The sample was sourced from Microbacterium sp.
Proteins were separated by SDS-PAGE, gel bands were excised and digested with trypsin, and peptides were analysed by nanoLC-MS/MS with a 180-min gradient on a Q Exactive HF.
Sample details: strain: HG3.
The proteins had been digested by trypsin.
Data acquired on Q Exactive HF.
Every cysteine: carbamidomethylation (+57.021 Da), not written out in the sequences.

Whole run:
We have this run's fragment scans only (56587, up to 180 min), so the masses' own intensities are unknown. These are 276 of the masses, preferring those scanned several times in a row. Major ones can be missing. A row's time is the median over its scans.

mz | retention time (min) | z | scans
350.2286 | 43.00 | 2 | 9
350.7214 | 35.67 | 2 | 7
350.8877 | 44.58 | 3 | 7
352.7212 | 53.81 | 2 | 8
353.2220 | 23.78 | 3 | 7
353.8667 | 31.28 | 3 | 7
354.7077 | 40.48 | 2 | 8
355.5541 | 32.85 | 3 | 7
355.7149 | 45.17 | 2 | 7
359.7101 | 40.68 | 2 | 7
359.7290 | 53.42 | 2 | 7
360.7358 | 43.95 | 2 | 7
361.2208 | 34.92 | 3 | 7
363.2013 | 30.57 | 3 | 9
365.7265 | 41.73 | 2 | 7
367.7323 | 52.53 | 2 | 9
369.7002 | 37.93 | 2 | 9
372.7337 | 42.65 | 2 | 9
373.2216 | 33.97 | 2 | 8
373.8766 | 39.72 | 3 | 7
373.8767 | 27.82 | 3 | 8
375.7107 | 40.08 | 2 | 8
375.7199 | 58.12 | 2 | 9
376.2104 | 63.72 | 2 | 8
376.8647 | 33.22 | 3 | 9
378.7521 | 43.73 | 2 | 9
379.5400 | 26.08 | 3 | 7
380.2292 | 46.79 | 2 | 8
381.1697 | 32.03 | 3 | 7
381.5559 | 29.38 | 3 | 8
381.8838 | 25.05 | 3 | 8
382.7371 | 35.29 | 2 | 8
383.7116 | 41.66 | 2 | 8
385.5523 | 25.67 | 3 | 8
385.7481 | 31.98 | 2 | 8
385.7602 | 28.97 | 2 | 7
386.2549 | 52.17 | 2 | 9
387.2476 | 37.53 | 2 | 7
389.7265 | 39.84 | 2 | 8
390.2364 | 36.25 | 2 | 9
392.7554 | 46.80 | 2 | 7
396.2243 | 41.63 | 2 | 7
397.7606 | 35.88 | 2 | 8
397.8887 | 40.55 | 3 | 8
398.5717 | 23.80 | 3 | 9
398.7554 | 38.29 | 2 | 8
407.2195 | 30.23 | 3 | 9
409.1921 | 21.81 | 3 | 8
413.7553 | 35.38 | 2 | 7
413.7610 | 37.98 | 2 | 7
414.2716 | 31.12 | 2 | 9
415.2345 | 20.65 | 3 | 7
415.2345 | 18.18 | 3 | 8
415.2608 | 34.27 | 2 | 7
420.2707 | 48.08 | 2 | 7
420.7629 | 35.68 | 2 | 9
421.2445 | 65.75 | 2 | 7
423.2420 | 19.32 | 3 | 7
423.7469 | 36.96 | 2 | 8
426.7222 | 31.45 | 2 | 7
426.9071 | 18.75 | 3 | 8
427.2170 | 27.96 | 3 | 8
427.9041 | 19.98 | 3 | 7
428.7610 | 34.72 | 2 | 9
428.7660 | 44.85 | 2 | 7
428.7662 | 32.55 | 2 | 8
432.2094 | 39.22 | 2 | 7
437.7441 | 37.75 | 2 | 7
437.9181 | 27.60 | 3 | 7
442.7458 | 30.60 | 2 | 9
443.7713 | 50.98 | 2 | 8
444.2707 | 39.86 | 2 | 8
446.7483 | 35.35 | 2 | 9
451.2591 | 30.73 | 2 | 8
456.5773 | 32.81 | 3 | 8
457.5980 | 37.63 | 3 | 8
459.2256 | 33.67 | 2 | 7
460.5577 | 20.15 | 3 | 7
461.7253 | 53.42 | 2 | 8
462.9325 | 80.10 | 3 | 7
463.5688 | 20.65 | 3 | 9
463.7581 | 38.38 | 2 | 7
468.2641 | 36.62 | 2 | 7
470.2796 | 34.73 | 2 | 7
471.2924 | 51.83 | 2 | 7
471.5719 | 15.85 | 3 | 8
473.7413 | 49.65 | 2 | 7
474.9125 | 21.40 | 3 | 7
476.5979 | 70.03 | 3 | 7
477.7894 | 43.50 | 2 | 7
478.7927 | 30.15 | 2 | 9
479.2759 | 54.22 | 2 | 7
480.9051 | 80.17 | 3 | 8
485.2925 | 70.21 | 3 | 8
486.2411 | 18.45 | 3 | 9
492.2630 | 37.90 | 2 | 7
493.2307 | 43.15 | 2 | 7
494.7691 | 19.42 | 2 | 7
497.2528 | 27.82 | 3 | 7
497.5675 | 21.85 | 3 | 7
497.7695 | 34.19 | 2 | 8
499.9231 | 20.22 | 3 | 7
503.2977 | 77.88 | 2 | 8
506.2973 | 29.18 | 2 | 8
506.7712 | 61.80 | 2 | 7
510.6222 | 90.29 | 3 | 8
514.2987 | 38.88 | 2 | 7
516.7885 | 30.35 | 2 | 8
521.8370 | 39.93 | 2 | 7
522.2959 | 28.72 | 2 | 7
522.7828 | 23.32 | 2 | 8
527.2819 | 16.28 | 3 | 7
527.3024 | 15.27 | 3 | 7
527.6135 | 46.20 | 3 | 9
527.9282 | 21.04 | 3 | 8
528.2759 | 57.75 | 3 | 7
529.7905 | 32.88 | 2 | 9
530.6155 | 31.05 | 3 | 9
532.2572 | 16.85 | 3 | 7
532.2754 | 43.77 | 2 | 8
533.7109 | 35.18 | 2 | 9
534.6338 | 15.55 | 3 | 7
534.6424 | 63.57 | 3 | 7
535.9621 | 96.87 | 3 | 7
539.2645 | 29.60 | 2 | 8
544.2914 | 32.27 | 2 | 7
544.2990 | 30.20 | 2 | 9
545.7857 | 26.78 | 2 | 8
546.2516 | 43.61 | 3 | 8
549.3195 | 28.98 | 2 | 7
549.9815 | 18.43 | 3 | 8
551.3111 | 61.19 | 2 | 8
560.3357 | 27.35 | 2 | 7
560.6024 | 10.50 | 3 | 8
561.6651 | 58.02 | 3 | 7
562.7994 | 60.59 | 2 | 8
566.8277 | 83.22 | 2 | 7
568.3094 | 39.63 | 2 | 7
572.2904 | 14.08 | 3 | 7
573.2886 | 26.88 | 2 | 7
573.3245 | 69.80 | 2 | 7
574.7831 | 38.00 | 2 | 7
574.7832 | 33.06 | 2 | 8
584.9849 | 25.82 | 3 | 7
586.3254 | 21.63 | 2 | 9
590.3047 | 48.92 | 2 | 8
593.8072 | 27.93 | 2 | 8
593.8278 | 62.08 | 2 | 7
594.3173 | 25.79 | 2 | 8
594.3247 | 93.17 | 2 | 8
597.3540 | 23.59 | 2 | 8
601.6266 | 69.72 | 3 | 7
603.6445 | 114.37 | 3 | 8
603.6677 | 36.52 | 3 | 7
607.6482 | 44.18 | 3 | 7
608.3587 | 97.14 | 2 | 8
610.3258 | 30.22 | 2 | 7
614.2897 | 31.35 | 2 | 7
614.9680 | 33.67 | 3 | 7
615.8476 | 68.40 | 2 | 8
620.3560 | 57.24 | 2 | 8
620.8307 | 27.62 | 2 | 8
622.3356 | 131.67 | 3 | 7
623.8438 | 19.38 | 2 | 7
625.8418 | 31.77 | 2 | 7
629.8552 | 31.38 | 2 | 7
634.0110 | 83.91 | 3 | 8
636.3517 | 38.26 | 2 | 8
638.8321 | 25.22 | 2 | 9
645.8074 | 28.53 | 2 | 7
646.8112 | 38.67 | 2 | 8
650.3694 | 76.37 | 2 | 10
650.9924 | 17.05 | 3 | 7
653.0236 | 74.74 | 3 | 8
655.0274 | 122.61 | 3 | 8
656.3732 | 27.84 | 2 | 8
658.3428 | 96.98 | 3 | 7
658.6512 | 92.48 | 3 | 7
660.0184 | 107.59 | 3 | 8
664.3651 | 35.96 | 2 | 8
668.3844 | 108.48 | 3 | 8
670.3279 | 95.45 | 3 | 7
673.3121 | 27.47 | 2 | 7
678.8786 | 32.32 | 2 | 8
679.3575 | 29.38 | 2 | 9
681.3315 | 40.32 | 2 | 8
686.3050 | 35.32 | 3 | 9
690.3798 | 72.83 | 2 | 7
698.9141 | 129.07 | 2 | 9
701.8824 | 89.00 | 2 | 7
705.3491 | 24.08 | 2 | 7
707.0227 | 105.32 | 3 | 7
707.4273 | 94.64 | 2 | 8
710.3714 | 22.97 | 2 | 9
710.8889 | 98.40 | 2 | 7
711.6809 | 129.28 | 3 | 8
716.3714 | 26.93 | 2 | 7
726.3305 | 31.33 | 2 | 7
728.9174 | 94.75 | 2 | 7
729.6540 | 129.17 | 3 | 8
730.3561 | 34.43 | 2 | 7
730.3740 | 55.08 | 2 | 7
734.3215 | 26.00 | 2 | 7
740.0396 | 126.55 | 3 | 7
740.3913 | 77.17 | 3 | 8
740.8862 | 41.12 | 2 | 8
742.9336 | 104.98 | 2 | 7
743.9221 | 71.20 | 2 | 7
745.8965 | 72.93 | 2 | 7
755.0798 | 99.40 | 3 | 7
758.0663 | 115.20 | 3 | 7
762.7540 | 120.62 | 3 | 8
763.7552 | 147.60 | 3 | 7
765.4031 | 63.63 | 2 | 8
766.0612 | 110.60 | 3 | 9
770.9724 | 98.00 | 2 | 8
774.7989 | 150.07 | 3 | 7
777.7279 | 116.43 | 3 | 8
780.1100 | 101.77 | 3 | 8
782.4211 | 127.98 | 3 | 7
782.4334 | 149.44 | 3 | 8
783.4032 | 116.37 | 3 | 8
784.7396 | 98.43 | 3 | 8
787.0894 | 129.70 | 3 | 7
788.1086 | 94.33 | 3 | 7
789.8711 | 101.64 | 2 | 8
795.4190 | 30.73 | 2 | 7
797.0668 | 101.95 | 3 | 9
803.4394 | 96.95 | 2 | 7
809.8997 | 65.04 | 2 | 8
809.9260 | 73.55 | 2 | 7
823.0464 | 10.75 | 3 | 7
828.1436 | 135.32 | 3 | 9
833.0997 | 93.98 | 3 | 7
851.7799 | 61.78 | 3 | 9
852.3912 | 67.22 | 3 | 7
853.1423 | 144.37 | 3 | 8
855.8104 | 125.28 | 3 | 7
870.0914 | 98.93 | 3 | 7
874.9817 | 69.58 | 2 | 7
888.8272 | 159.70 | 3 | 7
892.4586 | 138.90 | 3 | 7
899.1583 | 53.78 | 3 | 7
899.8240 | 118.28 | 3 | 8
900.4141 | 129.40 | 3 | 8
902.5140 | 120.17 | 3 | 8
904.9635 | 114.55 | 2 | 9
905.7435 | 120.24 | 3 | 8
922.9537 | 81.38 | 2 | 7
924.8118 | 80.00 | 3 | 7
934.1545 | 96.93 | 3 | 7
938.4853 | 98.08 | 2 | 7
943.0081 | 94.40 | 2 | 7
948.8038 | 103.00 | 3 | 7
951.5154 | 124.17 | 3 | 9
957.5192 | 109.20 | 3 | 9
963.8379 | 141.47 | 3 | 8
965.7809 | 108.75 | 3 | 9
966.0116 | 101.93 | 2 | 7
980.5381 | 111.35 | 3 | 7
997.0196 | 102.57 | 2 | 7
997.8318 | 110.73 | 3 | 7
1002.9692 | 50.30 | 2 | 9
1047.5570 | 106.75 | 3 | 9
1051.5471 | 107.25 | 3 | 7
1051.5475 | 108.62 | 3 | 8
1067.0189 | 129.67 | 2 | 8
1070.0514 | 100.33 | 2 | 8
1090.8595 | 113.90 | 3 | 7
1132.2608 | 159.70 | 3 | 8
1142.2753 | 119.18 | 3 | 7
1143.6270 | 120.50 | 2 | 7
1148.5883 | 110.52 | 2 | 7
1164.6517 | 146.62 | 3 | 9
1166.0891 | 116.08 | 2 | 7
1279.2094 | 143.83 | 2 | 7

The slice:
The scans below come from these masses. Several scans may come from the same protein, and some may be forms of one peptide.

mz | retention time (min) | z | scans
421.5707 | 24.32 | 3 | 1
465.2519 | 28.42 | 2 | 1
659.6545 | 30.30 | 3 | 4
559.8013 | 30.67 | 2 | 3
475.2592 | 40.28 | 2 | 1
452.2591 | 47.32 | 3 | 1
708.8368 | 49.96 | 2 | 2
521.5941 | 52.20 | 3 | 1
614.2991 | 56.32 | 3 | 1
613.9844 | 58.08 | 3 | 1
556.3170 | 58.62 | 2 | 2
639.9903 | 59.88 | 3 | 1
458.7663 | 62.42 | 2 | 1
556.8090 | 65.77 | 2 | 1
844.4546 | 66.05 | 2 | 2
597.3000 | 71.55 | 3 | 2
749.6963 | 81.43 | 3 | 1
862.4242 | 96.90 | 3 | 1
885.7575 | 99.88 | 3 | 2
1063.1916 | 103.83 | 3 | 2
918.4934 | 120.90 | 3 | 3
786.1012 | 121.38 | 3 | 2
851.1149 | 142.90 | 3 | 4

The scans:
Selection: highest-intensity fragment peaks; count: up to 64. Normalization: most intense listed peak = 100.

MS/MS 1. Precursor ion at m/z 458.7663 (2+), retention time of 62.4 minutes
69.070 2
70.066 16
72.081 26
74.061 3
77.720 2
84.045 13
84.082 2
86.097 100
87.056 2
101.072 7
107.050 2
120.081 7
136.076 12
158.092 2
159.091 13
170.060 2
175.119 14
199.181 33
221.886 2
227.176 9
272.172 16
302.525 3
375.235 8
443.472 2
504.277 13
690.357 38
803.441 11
Peak annotations: 175.119 -> y1 +R, 375.235 -> y3 +SI, 504.277 -> y4 +E, 690.357 -> y5 +W, 803.441 -> y6 +L, 227.176 -> b2 +IL, 158.092 -> y1-NH3, 199.181 -> a2, 84.045 -> imm. E-H2O, 86.097 -> imm. L/I, 159.091 -> imm. W
Sequence: ILWESIR (99%)

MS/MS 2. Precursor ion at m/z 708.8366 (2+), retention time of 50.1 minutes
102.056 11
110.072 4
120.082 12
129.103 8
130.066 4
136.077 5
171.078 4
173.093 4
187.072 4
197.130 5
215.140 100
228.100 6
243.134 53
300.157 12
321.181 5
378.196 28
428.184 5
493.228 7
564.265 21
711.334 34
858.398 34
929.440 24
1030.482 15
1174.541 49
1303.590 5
Peak annotations: 321.181 -> y3 +SSK, 378.196 -> y4 +G, 493.228 -> y5 +D, 564.265 -> y6 +A, 711.334 -> y7 +F, 858.398 -> y8 +F, 929.440 -> y9 +A, 1030.482 -> y10 +T, 1174.541 -> y12 +GS, 1303.590 -> y13 +E, 243.134 -> b2 +LE, 300.157 -> b3 +G, 129.103 -> y1-H2O, 215.140 -> a2, 173.093 -> int. TA, 187.072 -> int. EG, 102.056 -> imm. E, 120.082 -> imm. F
Sequence: LEGSTAFFADGSSK (99%)

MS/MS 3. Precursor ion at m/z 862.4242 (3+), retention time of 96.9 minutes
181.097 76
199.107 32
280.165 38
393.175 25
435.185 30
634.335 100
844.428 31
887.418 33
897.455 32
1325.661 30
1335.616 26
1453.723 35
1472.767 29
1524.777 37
Peak annotations: 897.455 -> y7, 1325.661 -> y11, 1453.723 -> y13 +GA, 1524.777 -> y14 +A, 435.185 -> int. TFAD
Sequence: ETPTVTFADVAGADEAIEELHEIK (60%)
Source protein: ATP-dependent zinc metalloprotease FtsH (ftsH, A0ACD4B7K3, Microbacterium maritypicum), if the peptide is right

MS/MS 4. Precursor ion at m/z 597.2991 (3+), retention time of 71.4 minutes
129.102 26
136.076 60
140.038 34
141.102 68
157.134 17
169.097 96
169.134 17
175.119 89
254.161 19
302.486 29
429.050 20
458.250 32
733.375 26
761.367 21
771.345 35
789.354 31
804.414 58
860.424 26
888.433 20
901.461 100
Peak annotations: 175.119 -> y1 +R, 458.250 -> y3 +PW, 733.375 -> y5 +FQ, 804.414 -> y6 +A, 901.461 -> y7 +P, 789.354 -> b6, 771.345 -> b6-H2O, 141.102 -> int. PA-CO, 169.097 -> int. PA
Sequence: REWTESVPAFQPWR selected as M+1 (90%)

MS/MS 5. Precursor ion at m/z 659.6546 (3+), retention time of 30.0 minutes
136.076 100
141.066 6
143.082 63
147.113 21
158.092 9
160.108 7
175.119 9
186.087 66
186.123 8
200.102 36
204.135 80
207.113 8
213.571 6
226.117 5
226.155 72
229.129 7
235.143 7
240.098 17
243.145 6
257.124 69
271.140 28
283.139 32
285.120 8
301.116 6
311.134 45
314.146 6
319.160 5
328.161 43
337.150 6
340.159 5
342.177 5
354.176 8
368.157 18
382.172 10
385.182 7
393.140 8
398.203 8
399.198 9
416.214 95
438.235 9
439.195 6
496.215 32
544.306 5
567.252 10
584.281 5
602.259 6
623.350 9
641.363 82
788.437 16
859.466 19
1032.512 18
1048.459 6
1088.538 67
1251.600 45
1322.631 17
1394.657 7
Peak annotations: 147.113 -> y1 +K, 204.135 -> y2 +G, 319.160 -> y3 +D, 416.214 -> y4 +P, 544.306 -> y5 +K, 641.363 -> y6 +P, 788.437 -> y7 +F, 859.466 -> y8 +A, 1088.538 -> y11 +GGD, 1251.600 -> y12 +Y, 1322.631 -> y13 +A, 143.082 -> b2 +AA, 271.140 -> b3 +Q, 328.161 -> b4 +G, 399.198 -> b5 +A, 584.281 -> b7 +AN, 186.123 -> y2-H2O, 398.203 -> y4-H2O, 623.350 -> y6-H2O, 311.134 -> b4-NH3, 382.172 -> b5-NH3, 567.252 -> b7-NH3, 243.145 -> a3, 158.092 -> int. QG-CO, 186.087 -> int. QG, 200.102 -> int. AQ, 226.155 -> int. PK, 257.124 -> int. AQG, 301.116 -> int. GGDA, 314.146 -> int. GAAN, 393.140 -> int. YGGD, 438.235 -> int. PKPD, 136.076 -> imm. Y
Sequence: AAQGAANAAYGGDAFPKPDGK (99%)

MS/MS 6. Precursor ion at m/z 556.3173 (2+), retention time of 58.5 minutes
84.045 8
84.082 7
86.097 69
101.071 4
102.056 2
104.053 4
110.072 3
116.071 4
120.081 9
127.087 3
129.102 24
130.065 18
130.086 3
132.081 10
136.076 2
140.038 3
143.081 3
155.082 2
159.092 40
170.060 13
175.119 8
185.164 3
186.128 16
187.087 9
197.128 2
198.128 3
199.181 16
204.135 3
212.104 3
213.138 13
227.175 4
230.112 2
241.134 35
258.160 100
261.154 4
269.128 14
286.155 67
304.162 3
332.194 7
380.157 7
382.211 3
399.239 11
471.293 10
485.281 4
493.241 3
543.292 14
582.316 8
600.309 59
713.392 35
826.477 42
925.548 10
Peak annotations: 204.135 -> y2 +GK, 332.194 -> y4 +GA, 543.292 -> y6 +PN, 600.309 -> y7 +G, 713.392 -> y8 +L, 826.477 -> y9 +I, 925.548 -> y10 +V, 286.155 -> b2 +WV, 399.239 -> b3 +I, 129.102 -> y1-H2O, 130.086 -> y1-NH3, 258.160 -> a2, 127.087 -> int. GP-CO, 155.082 -> int. GP, 199.181 -> int. IL-CO, 212.104 -> int. PN, 227.175 -> int. IL, 382.211 -> int. LGPN, 84.082 -> imm. K-NH3, 86.097 -> imm. L/I, 159.092 -> imm. W
Sequence: WVILGPNGAGK (99%)
Source protein: ABC transporter ATP-binding protein (NMQ05_08180, A0ACD4BAW6, Microbacterium maritypicum)

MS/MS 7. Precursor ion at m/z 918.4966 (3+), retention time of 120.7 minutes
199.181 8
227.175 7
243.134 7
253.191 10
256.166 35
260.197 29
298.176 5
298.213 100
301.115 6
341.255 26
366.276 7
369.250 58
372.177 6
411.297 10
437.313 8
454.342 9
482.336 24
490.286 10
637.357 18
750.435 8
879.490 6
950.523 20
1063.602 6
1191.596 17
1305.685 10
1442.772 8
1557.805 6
Peak annotations: 260.197 -> y2 +IK, 490.286 -> y4 +TE, 637.357 -> y5 +F, 750.435 -> y6 +I, 879.490 -> y7 +E, 950.523 -> y8 +A, 1063.602 -> y9 +I, 1305.685 -> y11 +NQ, 1442.772 -> y12 +H, 1557.805 -> y13 +D, 298.213 -> b3 +LAL, 369.250 -> b4 +A, 482.336 -> b5 +L, 341.255 -> a4, 454.342 -> a5, 199.181 -> int. LL-CO, 227.175 -> int. LL, 243.134 -> int. LE, 256.166 -> int. ALA, 372.177 -> int. LEE, 411.297 -> int. LALL
Sequence: LALALLEEETLDHNQIAEIFTEIK (99%)
Source protein: ATP-dependent zinc metalloprotease FtsH (ftsH, A0ACD4B7K3, Microbacterium maritypicum)

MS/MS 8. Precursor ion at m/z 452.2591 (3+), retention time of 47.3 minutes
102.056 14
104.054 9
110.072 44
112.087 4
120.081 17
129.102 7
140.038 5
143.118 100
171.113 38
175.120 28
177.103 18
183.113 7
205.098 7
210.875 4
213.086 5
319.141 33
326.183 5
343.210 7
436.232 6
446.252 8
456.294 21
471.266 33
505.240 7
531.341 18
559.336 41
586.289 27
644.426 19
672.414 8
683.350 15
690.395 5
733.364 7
Peak annotations: 175.120 -> y1 +R, 343.210 -> y3 +PA, 471.266 -> y5 +GA, 586.289 -> y6 +D, 683.350 -> y7 +P, 446.252 -> b4, 559.336 -> b5 +L, 672.414 -> b6 +I, 326.183 -> y3-NH3, 531.341 -> a5, 644.426 -> a6, 112.087 -> imm. R-NH3, 120.081 -> imm. F
Sequence: RFAALIPDGAPAR (99%)

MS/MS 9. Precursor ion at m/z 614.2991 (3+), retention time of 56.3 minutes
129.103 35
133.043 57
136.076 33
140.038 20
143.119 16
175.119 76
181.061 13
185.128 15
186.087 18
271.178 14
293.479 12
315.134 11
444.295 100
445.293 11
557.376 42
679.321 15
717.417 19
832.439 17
Peak annotations: 175.119 -> y1 +R, 444.295 -> y4 +GVI, 557.376 -> y5 +L, 717.417 -> y6 +C, 832.439 -> y7 +D, 186.087 -> b2 +NA, 679.321 -> b6, 271.178 -> y2-NH3, 133.043 -> imm. C(cam)
Sequence: NANHLELGCDCLGVIR (90%)
Source protein: Amine oxidase (PWF71_11830, A0AAJ5V9W1, Microbacterium maritypicum)

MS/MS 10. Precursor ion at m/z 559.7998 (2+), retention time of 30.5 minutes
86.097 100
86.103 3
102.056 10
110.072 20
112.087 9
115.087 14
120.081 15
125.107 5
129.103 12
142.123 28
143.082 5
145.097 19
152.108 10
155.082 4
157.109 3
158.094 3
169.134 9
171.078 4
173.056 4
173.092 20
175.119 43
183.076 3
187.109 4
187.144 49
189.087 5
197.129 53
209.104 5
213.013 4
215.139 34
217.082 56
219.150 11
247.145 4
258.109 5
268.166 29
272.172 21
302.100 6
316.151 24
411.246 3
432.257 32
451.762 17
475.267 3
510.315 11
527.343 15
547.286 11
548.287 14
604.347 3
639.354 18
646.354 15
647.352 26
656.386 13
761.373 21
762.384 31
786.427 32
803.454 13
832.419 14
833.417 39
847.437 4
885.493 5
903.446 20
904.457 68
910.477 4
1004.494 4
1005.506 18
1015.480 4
Peak annotations: 175.119 -> y1 +R, 272.172 -> y2 +P, 527.343 -> y4 +VR, 656.386 -> y5 +E, 803.454 -> y6 +F, 451.762 -> y7 2+ +V, 217.082 -> b2 +TD, 316.151 -> b3 +V, 847.437 -> b7, 157.109 -> y1-H2O, 158.094 -> y1-NH3, 411.246 -> y3-NH3, 510.315 -> y4-NH3, 639.354 -> y5-NH3, 786.427 -> y6-NH3, 885.493 -> y7-NH3, 189.087 -> a2, 102.056 -> imm. E, 112.087 -> imm. R-NH3, 120.081 -> imm. F
Sequence: TDVFEVRPR (99%)
Source protein: ABC transporter ATP-binding protein (NMQ05_08180, A0ACD4BAW6, Microbacterium maritypicum)
Further peaks fit a co-eluting peptide: LTAADVDGTVR (2+, m/z 559.30): 215.139 -> b2, 432.257 -> y4, 547.286 -> y5, 646.354 -> y6, 832.419 -> y8

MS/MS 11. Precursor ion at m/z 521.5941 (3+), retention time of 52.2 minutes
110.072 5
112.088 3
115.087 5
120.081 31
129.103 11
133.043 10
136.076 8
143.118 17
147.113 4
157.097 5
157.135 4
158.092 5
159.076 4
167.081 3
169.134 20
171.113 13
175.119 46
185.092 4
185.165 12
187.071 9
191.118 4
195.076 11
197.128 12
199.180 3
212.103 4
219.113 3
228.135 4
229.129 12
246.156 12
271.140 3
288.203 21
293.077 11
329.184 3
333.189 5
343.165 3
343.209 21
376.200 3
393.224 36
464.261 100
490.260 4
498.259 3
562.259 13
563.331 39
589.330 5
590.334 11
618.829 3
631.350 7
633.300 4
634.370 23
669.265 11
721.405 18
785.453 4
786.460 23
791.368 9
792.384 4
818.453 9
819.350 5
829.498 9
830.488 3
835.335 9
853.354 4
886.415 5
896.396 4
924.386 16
Peak annotations: 175.119 -> y1 +R, 246.156 -> y2 +A, 393.224 -> y3 +F, 464.261 -> y4 +A, 563.331 -> y5 +V, 634.370 -> y6 +A, 721.405 -> y7 +S, 818.453 -> y8 +P, 618.829 -> y11 2+ +DRF, 212.103 -> b2 +NP, 158.092 -> y1-NH3, 229.129 -> y2-NH3, 376.200 -> y3-NH3, 195.076 -> b2-NH3, 143.118 -> int. AV-CO, 157.097 -> int. PS-CO, 159.076 -> int. SA, 167.081 -> int. PS-H2O, 171.113 -> int. AV, 185.092 -> int. PS, 191.118 -> int. AF-CO, 219.113 -> int. AF, 329.184 -> int. SAVA, 112.088 -> imm. R-NH3, 120.081 -> imm. F
Sequence: NPDDRFPSAVAFAR (99%)
Source protein: non-specific serine/threonine protein kinase (MLI01_16210, A0A4Y4B522, Microbacterium maritypicum)

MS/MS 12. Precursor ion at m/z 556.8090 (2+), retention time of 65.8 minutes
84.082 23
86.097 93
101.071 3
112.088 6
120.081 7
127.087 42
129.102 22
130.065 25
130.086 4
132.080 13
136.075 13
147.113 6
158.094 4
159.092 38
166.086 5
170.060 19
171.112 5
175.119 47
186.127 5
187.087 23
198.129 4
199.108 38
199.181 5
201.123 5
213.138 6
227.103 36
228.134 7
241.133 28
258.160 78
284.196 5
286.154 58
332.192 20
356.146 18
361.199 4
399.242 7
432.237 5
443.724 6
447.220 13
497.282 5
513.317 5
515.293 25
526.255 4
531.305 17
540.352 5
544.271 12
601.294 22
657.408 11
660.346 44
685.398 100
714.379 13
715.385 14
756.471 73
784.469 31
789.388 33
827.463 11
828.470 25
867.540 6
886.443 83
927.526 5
Relative to scan 6, this peptide measures about 0.98 Da heavier. Recurring here: that scan's b2, b3 and y4. Moved by the same mass: scan 6's y6 to 544.271, y7 to 601.294, y8 to 714.379, y9 to 827.463.
Peak annotations: 147.113 -> y1 +K, 332.192 -> y4 +GAG, 447.220 -> y5 +N[+0.9840], 544.271 -> y6 +P, 601.294 -> y7 +G, 714.379 -> y8 +L, 827.463 -> y9 +I, 286.154 -> b2 +WV, 399.242 -> b3 +I, 129.102 -> y1-H2O, 130.086 -> y1-NH3, 258.160 -> a2, 284.196 -> int. ILG, 84.082 -> imm. K-NH3, 86.097 -> imm. L/I, 159.092 -> imm. W
Sequence: WVILGPN[+0.9840]GAGK (99%)
Source protein: ABC transporter ATP-binding protein (NMQ05_08180, A0ACD4BAW6, Microbacterium maritypicum)

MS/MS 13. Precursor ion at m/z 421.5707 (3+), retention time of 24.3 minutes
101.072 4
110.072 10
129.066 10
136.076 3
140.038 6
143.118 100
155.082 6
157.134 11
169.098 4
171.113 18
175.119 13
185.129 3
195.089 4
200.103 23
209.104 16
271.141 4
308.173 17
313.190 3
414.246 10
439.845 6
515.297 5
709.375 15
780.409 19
Peak annotations: 175.119 -> y1 +R, 414.246 -> y4 +PAA, 515.297 -> y5 +T, 709.375 -> y7 +GH, 780.409 -> y8 +A, 171.113 -> b2 +GI, 143.118 -> a2, 101.072 -> int. GA-CO, 129.066 -> int. GA, 157.134 -> int. AI-CO, 169.098 -> int. PA, 185.129 -> int. AI, 195.089 -> int. GH, 200.103 -> int. GAA, 110.072 -> imm. H
Sequence: GIGAAIAGHTPAAR (90%)

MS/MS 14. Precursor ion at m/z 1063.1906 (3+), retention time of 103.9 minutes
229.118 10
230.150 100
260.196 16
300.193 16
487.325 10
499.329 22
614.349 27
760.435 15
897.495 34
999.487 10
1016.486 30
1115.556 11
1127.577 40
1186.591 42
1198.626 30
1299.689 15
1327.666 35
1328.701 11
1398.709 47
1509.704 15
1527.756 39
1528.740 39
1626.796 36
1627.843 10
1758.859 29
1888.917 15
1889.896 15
Peak annotations: 260.196 -> y2 +IK, 487.325 -> y4 +NL, 760.435 -> y6 +SW, 897.495 -> y7 +H, 1127.577 -> y9 +TE, 1198.626 -> y10 +A, 1327.666 -> y11 +E, 1398.709 -> y12 +A, 1527.756 -> y13 +E, 1626.796 -> y14 +V, 1888.917 -> y16 +MM, 300.193 -> b3 +VVT, 499.329 -> b5 +KA, 614.349 -> b6 +D, 1016.486 -> b10, 1115.556 -> b11 +V, 1186.591 -> b12 +A, 1299.689 -> b13 +I, 1509.704 -> y13-H2O, 229.118 -> int. VE, 230.150 -> int. TK
Sequence: VVTKADGTEDVAIMMVEAEATEHSWNLIK (99%)

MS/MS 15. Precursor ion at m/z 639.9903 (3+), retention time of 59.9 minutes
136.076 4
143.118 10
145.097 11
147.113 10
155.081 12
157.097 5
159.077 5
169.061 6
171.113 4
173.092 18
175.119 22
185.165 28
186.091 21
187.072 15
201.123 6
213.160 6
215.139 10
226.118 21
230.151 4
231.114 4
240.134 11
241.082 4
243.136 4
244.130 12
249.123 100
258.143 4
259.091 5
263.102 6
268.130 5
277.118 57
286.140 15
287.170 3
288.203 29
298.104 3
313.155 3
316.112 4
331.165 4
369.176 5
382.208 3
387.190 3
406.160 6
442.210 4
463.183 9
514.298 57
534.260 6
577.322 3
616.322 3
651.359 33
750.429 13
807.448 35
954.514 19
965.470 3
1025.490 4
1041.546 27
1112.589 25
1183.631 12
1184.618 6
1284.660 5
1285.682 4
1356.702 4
Peak annotations: 175.119 -> y1 +R, 288.203 -> y2 +I, 514.298 -> y4 +PE, 651.359 -> y5 +H, 750.429 -> y6 +V, 807.448 -> y7 +G, 954.514 -> y8 +F, 1041.546 -> y9 +S, 1112.589 -> y10 +A, 1183.631 -> y11 +A, 1284.660 -> y12 +T, 277.118 -> b2 +FE, 406.160 -> b3 +E, 463.183 -> b4 +G, 249.123 -> a2, 143.118 -> int. VA-CO, 145.097 -> int. AT-CO, 155.081 -> int. AT-H2O, 157.097 -> int. GV, 159.077 -> int. AS, 169.061 -> int. EG-H2O, 171.113 -> int. VA, 173.092 -> int. AT, 187.072 -> int. EG, 215.139 -> int. EI-CO, 226.118 -> int. ATA-H2O, 241.082 -> int. EE-H2O, 243.136 -> int. EI, 244.130 -> int. ATA, 259.091 -> int. EE, 268.130 -> int. EGV-H2O, 286.140 -> int. EGV, 298.104 -> int. EEG-H2O, 316.112 -> int. EEG
Sequence: FEEGVATAASFGVHPEIR selected as M+1 (99%)

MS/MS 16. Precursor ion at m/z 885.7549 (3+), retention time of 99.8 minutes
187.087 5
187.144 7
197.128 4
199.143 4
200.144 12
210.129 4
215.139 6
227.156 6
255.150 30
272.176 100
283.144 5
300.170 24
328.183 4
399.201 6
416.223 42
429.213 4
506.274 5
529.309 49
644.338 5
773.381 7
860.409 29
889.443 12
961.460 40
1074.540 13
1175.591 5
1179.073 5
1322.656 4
Peak annotations: 416.223 -> y4, 529.309 -> y5 +L, 644.338 -> y6 +D, 773.381 -> y7 +E, 860.409 -> y8 +S, 961.460 -> y9 +T, 1074.540 -> y10 +L, 1175.591 -> y11 +T, 1322.656 -> y12 +F, 300.170 -> b2 +WI, 429.213 -> b3 +E, 399.201 -> y4-NH3, 272.176 -> a2, 187.144 -> int. TL-CO, 197.128 -> int. TL-H2O, 215.139 -> int. TL
Sequence: WIEFDEEREVFTLTSEDLPSGR (99%)

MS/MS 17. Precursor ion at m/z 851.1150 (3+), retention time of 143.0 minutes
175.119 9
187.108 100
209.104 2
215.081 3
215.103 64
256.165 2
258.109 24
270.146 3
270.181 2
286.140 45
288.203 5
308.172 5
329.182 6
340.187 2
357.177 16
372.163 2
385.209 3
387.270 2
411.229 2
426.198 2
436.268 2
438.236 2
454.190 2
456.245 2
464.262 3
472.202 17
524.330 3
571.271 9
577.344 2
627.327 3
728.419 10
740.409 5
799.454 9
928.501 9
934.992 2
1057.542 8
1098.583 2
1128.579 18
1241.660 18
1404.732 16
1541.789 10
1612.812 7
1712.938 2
Peak annotations: 175.119 -> y1 +R, 288.203 -> y2 +L, 387.270 -> y3 +V, 524.330 -> y4 +H, 728.419 -> y6 +GF, 799.454 -> y7 +A, 928.501 -> y8 +E, 1057.542 -> y9 +E, 1128.579 -> y10 +A, 1241.660 -> y11 +L, 1404.732 -> y12 +Y, 1541.789 -> y13 +H, 1612.812 -> y14 +A, 215.103 -> b2 +DV, 286.140 -> b3 +A, 357.177 -> b4 +A, 472.202 -> b5 +D, 571.271 -> b6 +V, 456.245 -> y8-NH3 2+, 454.190 -> b5-H2O, 187.108 -> a2, 329.182 -> a4, 209.104 -> int. AH, 256.165 -> int. GVV, 258.109 -> int. AAD, 270.181 -> int. VLG, 308.172 -> int. VAH, 372.163 -> int. AHY, 385.209 -> int. DVLG
Sequence: DVAADVLGVVAHYLAEEAGFHVLR (99%)

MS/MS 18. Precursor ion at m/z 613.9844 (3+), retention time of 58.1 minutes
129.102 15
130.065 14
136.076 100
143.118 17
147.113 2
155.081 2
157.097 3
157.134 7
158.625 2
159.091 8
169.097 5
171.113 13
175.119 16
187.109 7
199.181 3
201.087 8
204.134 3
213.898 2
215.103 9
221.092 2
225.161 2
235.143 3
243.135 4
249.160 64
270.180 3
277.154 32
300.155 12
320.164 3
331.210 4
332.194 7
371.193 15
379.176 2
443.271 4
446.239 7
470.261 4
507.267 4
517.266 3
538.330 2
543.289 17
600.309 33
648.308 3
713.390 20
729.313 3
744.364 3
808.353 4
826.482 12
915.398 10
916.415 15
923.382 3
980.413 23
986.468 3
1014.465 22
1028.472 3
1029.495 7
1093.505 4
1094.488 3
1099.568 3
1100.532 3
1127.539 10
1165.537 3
Against scan 6, this peptide measures about 728.31 Da heavier. Recurring here: that scan's y2, y4, y6, y7, y8 and y9. Shifted by that mass: scan 6's b2 to 1014.465 (b8 here), b3 to 1127.539 (b9 here).
Peak annotations: 147.113 -> y1 +K, 204.134 -> y2 +G, 332.194 -> y4 +GA, 446.239 -> y5 +N, 543.289 -> y6 +P, 600.309 -> y7 +G, 713.390 -> y8 +L, 826.482 -> y9 +I, 215.103 -> b2 +VD, 729.313 -> b6, 915.398 -> b7 +W, 1014.465 -> b8 +V, 1127.539 -> b9 +I, 129.102 -> y1-H2O, 187.109 -> a2, 986.468 -> a8, 159.091 -> imm. W
Sequence: VDDDQRWVILGPNGAGK (99%)
Source protein: ABC transporter ATP-binding protein (NMQ05_08180, A0ACD4BAW6, Microbacterium maritypicum)

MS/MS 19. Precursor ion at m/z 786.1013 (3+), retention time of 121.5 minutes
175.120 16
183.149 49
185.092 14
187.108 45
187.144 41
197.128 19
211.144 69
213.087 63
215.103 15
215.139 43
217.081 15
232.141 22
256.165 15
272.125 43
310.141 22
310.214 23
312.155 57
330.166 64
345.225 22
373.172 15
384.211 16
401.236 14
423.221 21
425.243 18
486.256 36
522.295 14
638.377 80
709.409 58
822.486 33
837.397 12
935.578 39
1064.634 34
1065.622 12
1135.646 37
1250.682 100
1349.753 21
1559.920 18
Peak annotations: 175.120 -> y1 +R, 232.141 -> y2 +G, 345.225 -> y3 +L, 638.377 -> y6 +GHV, 709.409 -> y7 +A, 822.486 -> y8 +L, 935.578 -> y9 +L, 1064.634 -> y10 +E, 1135.646 -> y11 +A, 1250.682 -> y12 +D, 1349.753 -> y13 +V, 215.139 -> b2 +LT, 330.166 -> b3 +D, 486.256 -> b5 +VG, 197.128 -> b2-H2O, 312.155 -> b3-H2O, 187.144 -> a2, 183.149 -> int. PL-CO, 185.092 -> int. PD-CO, 187.108 -> int. DV-CO, 211.144 -> int. PL, 213.087 -> int. PD, 215.103 -> int. DV, 217.081 -> int. TD, 256.165 -> int. VGV, 272.125 -> int. DVG, 310.141 -> int. PDP, 310.214 -> int. PLV, 373.172 -> int. TDVG, 423.221 -> int. PDPL, 522.295 -> int. PDPLV
Sequence: LTDVGVPDPLVDAELLAGHVLGR (99%)

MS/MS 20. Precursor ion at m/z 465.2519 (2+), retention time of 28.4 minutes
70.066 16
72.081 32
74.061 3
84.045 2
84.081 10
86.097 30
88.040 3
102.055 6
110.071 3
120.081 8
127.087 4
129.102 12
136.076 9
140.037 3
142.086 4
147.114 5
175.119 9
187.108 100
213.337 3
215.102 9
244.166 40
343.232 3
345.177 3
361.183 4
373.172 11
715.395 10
Peak annotations: 147.114 -> y1 +K, 244.166 -> y2 +P, 343.232 -> y3 +V, 715.395 -> y7, 215.102 -> b2 +DV, 373.172 -> b4 +GT, 129.102 -> y1-H2O, 88.040 -> a1, 187.108 -> a2, 345.177 -> a4, 70.066 -> imm. P, 72.081 -> imm. V, 74.061 -> imm. T, 84.081 -> imm. K-NH3
Sequence: DVGTDVVPK (99%)
Source protein: non-specific serine/threonine protein kinase (MLI01_16210, A0A4Y4B522, Microbacterium maritypicum)

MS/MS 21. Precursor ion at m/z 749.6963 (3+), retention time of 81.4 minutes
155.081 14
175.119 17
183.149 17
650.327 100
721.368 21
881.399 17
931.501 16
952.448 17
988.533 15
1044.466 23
Peak annotations: 175.119 -> y1 +R, 650.327 -> y6, 721.368 -> y7 +A, 931.501 -> y9 +PL, 988.533 -> y10 +G, 952.448 -> b9, 155.081 -> int. GP
Sequence: GLEEHMALAFCGPLAPGYTGR (90%)
Source protein: Amine oxidase (PWF71_11830, A0AAJ5V9W1, Microbacterium maritypicum)

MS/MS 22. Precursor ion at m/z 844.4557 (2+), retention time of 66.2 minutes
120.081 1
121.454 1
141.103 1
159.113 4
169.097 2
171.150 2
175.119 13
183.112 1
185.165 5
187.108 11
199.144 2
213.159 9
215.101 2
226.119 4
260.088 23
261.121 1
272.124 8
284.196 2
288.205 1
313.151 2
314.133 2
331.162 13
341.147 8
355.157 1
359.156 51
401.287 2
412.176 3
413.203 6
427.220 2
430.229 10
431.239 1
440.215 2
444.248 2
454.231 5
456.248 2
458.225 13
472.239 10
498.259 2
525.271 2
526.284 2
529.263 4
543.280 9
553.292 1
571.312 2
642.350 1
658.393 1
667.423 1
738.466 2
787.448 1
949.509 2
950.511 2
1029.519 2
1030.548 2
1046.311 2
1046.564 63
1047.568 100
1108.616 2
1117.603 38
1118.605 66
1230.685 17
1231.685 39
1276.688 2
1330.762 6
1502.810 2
Peak annotations: 175.119 -> y1 +R, 288.205 -> y2 +I, 401.287 -> y3 +I, 658.393 -> y5 +QE, 949.509 -> y7 +YQ, 1046.564 -> y8 +P, 1117.603 -> y9 +A, 1230.685 -> y10 +I, 187.108 -> b2 +VS, 359.156 -> b4 +GD, 458.225 -> b5 +V, 571.312 -> b6 +I, 642.350 -> b7 +A, 169.097 -> b2-H2O, 226.119 -> b3-H2O, 341.147 -> b4-H2O, 440.215 -> b5-H2O, 553.292 -> b6-H2O, 159.113 -> a2, 331.162 -> a4, 430.229 -> a5, 260.088 -> int. SGD, 272.124 -> int. GDV, 284.196 -> int. VIA, 950.511 -> y7 iso1
Sequence: VSGDVIAPYQQEIIR (99%)

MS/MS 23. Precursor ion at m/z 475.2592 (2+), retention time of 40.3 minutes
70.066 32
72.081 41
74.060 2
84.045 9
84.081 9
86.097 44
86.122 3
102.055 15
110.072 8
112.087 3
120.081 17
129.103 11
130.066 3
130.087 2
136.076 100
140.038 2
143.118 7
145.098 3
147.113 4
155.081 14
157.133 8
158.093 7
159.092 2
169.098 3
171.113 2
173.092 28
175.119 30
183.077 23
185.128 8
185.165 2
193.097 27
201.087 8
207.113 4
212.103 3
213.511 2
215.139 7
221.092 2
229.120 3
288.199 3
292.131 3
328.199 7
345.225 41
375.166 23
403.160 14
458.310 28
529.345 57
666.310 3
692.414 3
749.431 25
Peak annotations: 175.119 -> y1 +R, 345.225 -> y3 +GL, 458.310 -> y4 +I, 529.345 -> y5 +A, 692.414 -> y6 +Y, 749.431 -> y7 +G, 201.087 -> b2 +EA, 158.093 -> y1-NH3, 328.199 -> y3-NH3, 183.077 -> b2-H2O, 403.160 -> b4-H2O, 102.055 -> a1, 173.092 -> a2, 143.118 -> int. IG-CO, 157.133 -> int. AI-CO, 171.113 -> int. IG, 185.128 -> int. AI, 193.097 -> int. GY-CO, 221.092 -> int. GY, 292.131 -> int. AGY, 84.045 -> imm. E-H2O, 86.097 -> imm. L/I, 112.087 -> imm. R-NH3, 136.076 -> imm. Y
Sequence: EAGYAIGLR (99%)
Source protein: Amino acid ABC transporter permease (PWF71_05925, A0AAJ5VDF5, Microbacterium maritypicum)

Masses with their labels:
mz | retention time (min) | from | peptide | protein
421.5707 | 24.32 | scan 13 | GIGAAIAGHTPAAR | -
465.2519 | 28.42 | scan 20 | DVGTDVVPK | non-specific serine/threonine protein kinase (A0A4Y4B522)
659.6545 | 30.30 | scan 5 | AAQGAANAAYGGDAFPKPDGK | -
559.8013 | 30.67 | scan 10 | TDVFEVRPR | ABC transporter ATP-binding protein (A0ACD4BAW6)
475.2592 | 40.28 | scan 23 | EAGYAIGLR | Amino acid ABC transporter permease (A0AAJ5VDF5)
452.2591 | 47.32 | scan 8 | RFAALIPDGAPAR | -
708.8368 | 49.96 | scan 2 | LEGSTAFFADGSSK | -
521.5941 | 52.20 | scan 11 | NPDDRFPSAVAFAR | non-specific serine/threonine protein kinase (A0A4Y4B522)
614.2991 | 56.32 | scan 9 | NANHLELGCDCLGVIR | Amine oxidase (A0AAJ5V9W1)
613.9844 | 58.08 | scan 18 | VDDDQRWVILGPNGAGK | ABC transporter ATP-binding protein (A0ACD4BAW6)
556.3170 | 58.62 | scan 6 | WVILGPNGAGK | ABC transporter ATP-binding protein (A0ACD4BAW6)
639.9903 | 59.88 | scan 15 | FEEGVATAASFGVHPEIR selected as M+1 | -
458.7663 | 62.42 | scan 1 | ILWESIR | -
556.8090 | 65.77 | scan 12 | WVILGPN[+0.9840]GAGK | ABC transporter ATP-binding protein (A0ACD4BAW6)
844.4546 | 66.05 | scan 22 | VSGDVIAPYQQEIIR | -
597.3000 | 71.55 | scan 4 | REWTESVPAFQPWR selected as M+1 | -
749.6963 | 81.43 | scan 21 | GLEEHMALAFCGPLAPGYTGR | Amine oxidase (A0AAJ5V9W1)
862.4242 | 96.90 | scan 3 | ETPTVTFADVAGADEAIEELHEIK (uncertain) | ftsH, if the peptide is right
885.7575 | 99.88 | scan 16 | WIEFDEEREVFTLTSEDLPSGR | -
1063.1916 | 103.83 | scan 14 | VVTKADGTEDVAIMMVEAEATEHSWNLIK | -
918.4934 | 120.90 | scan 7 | LALALLEEETLDHNQIAEIFTEIK | ftsH
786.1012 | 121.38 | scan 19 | LTDVGVPDPLVDAELLAGHVLGR | -
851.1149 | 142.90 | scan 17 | DVAADVLGVVAHYLAEEAGFHVLR | -

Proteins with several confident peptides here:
- Scans 6, 10, 12 and 18: 3 peptides of ABC transporter ATP-binding protein (NMQ05_08180, A0ACD4BAW6, Microbacterium maritypicum). These scans cover residues 27-43 and 71-79 of its 261 residues.
- Scans 9 and 21: 2 peptides of Amine oxidase (PWF71_11830, A0AAJ5V9W1, Microbacterium maritypicum). These scans cover residues 142-162 and 319-334 of its 662 residues.
- Scans 11 and 20: 2 peptides of non-specific serine/threonine protein kinase (MLI01_16210, A0A4Y4B522, Microbacterium maritypicum). These scans cover residues 254-267 and 454-462 of its 542 residues.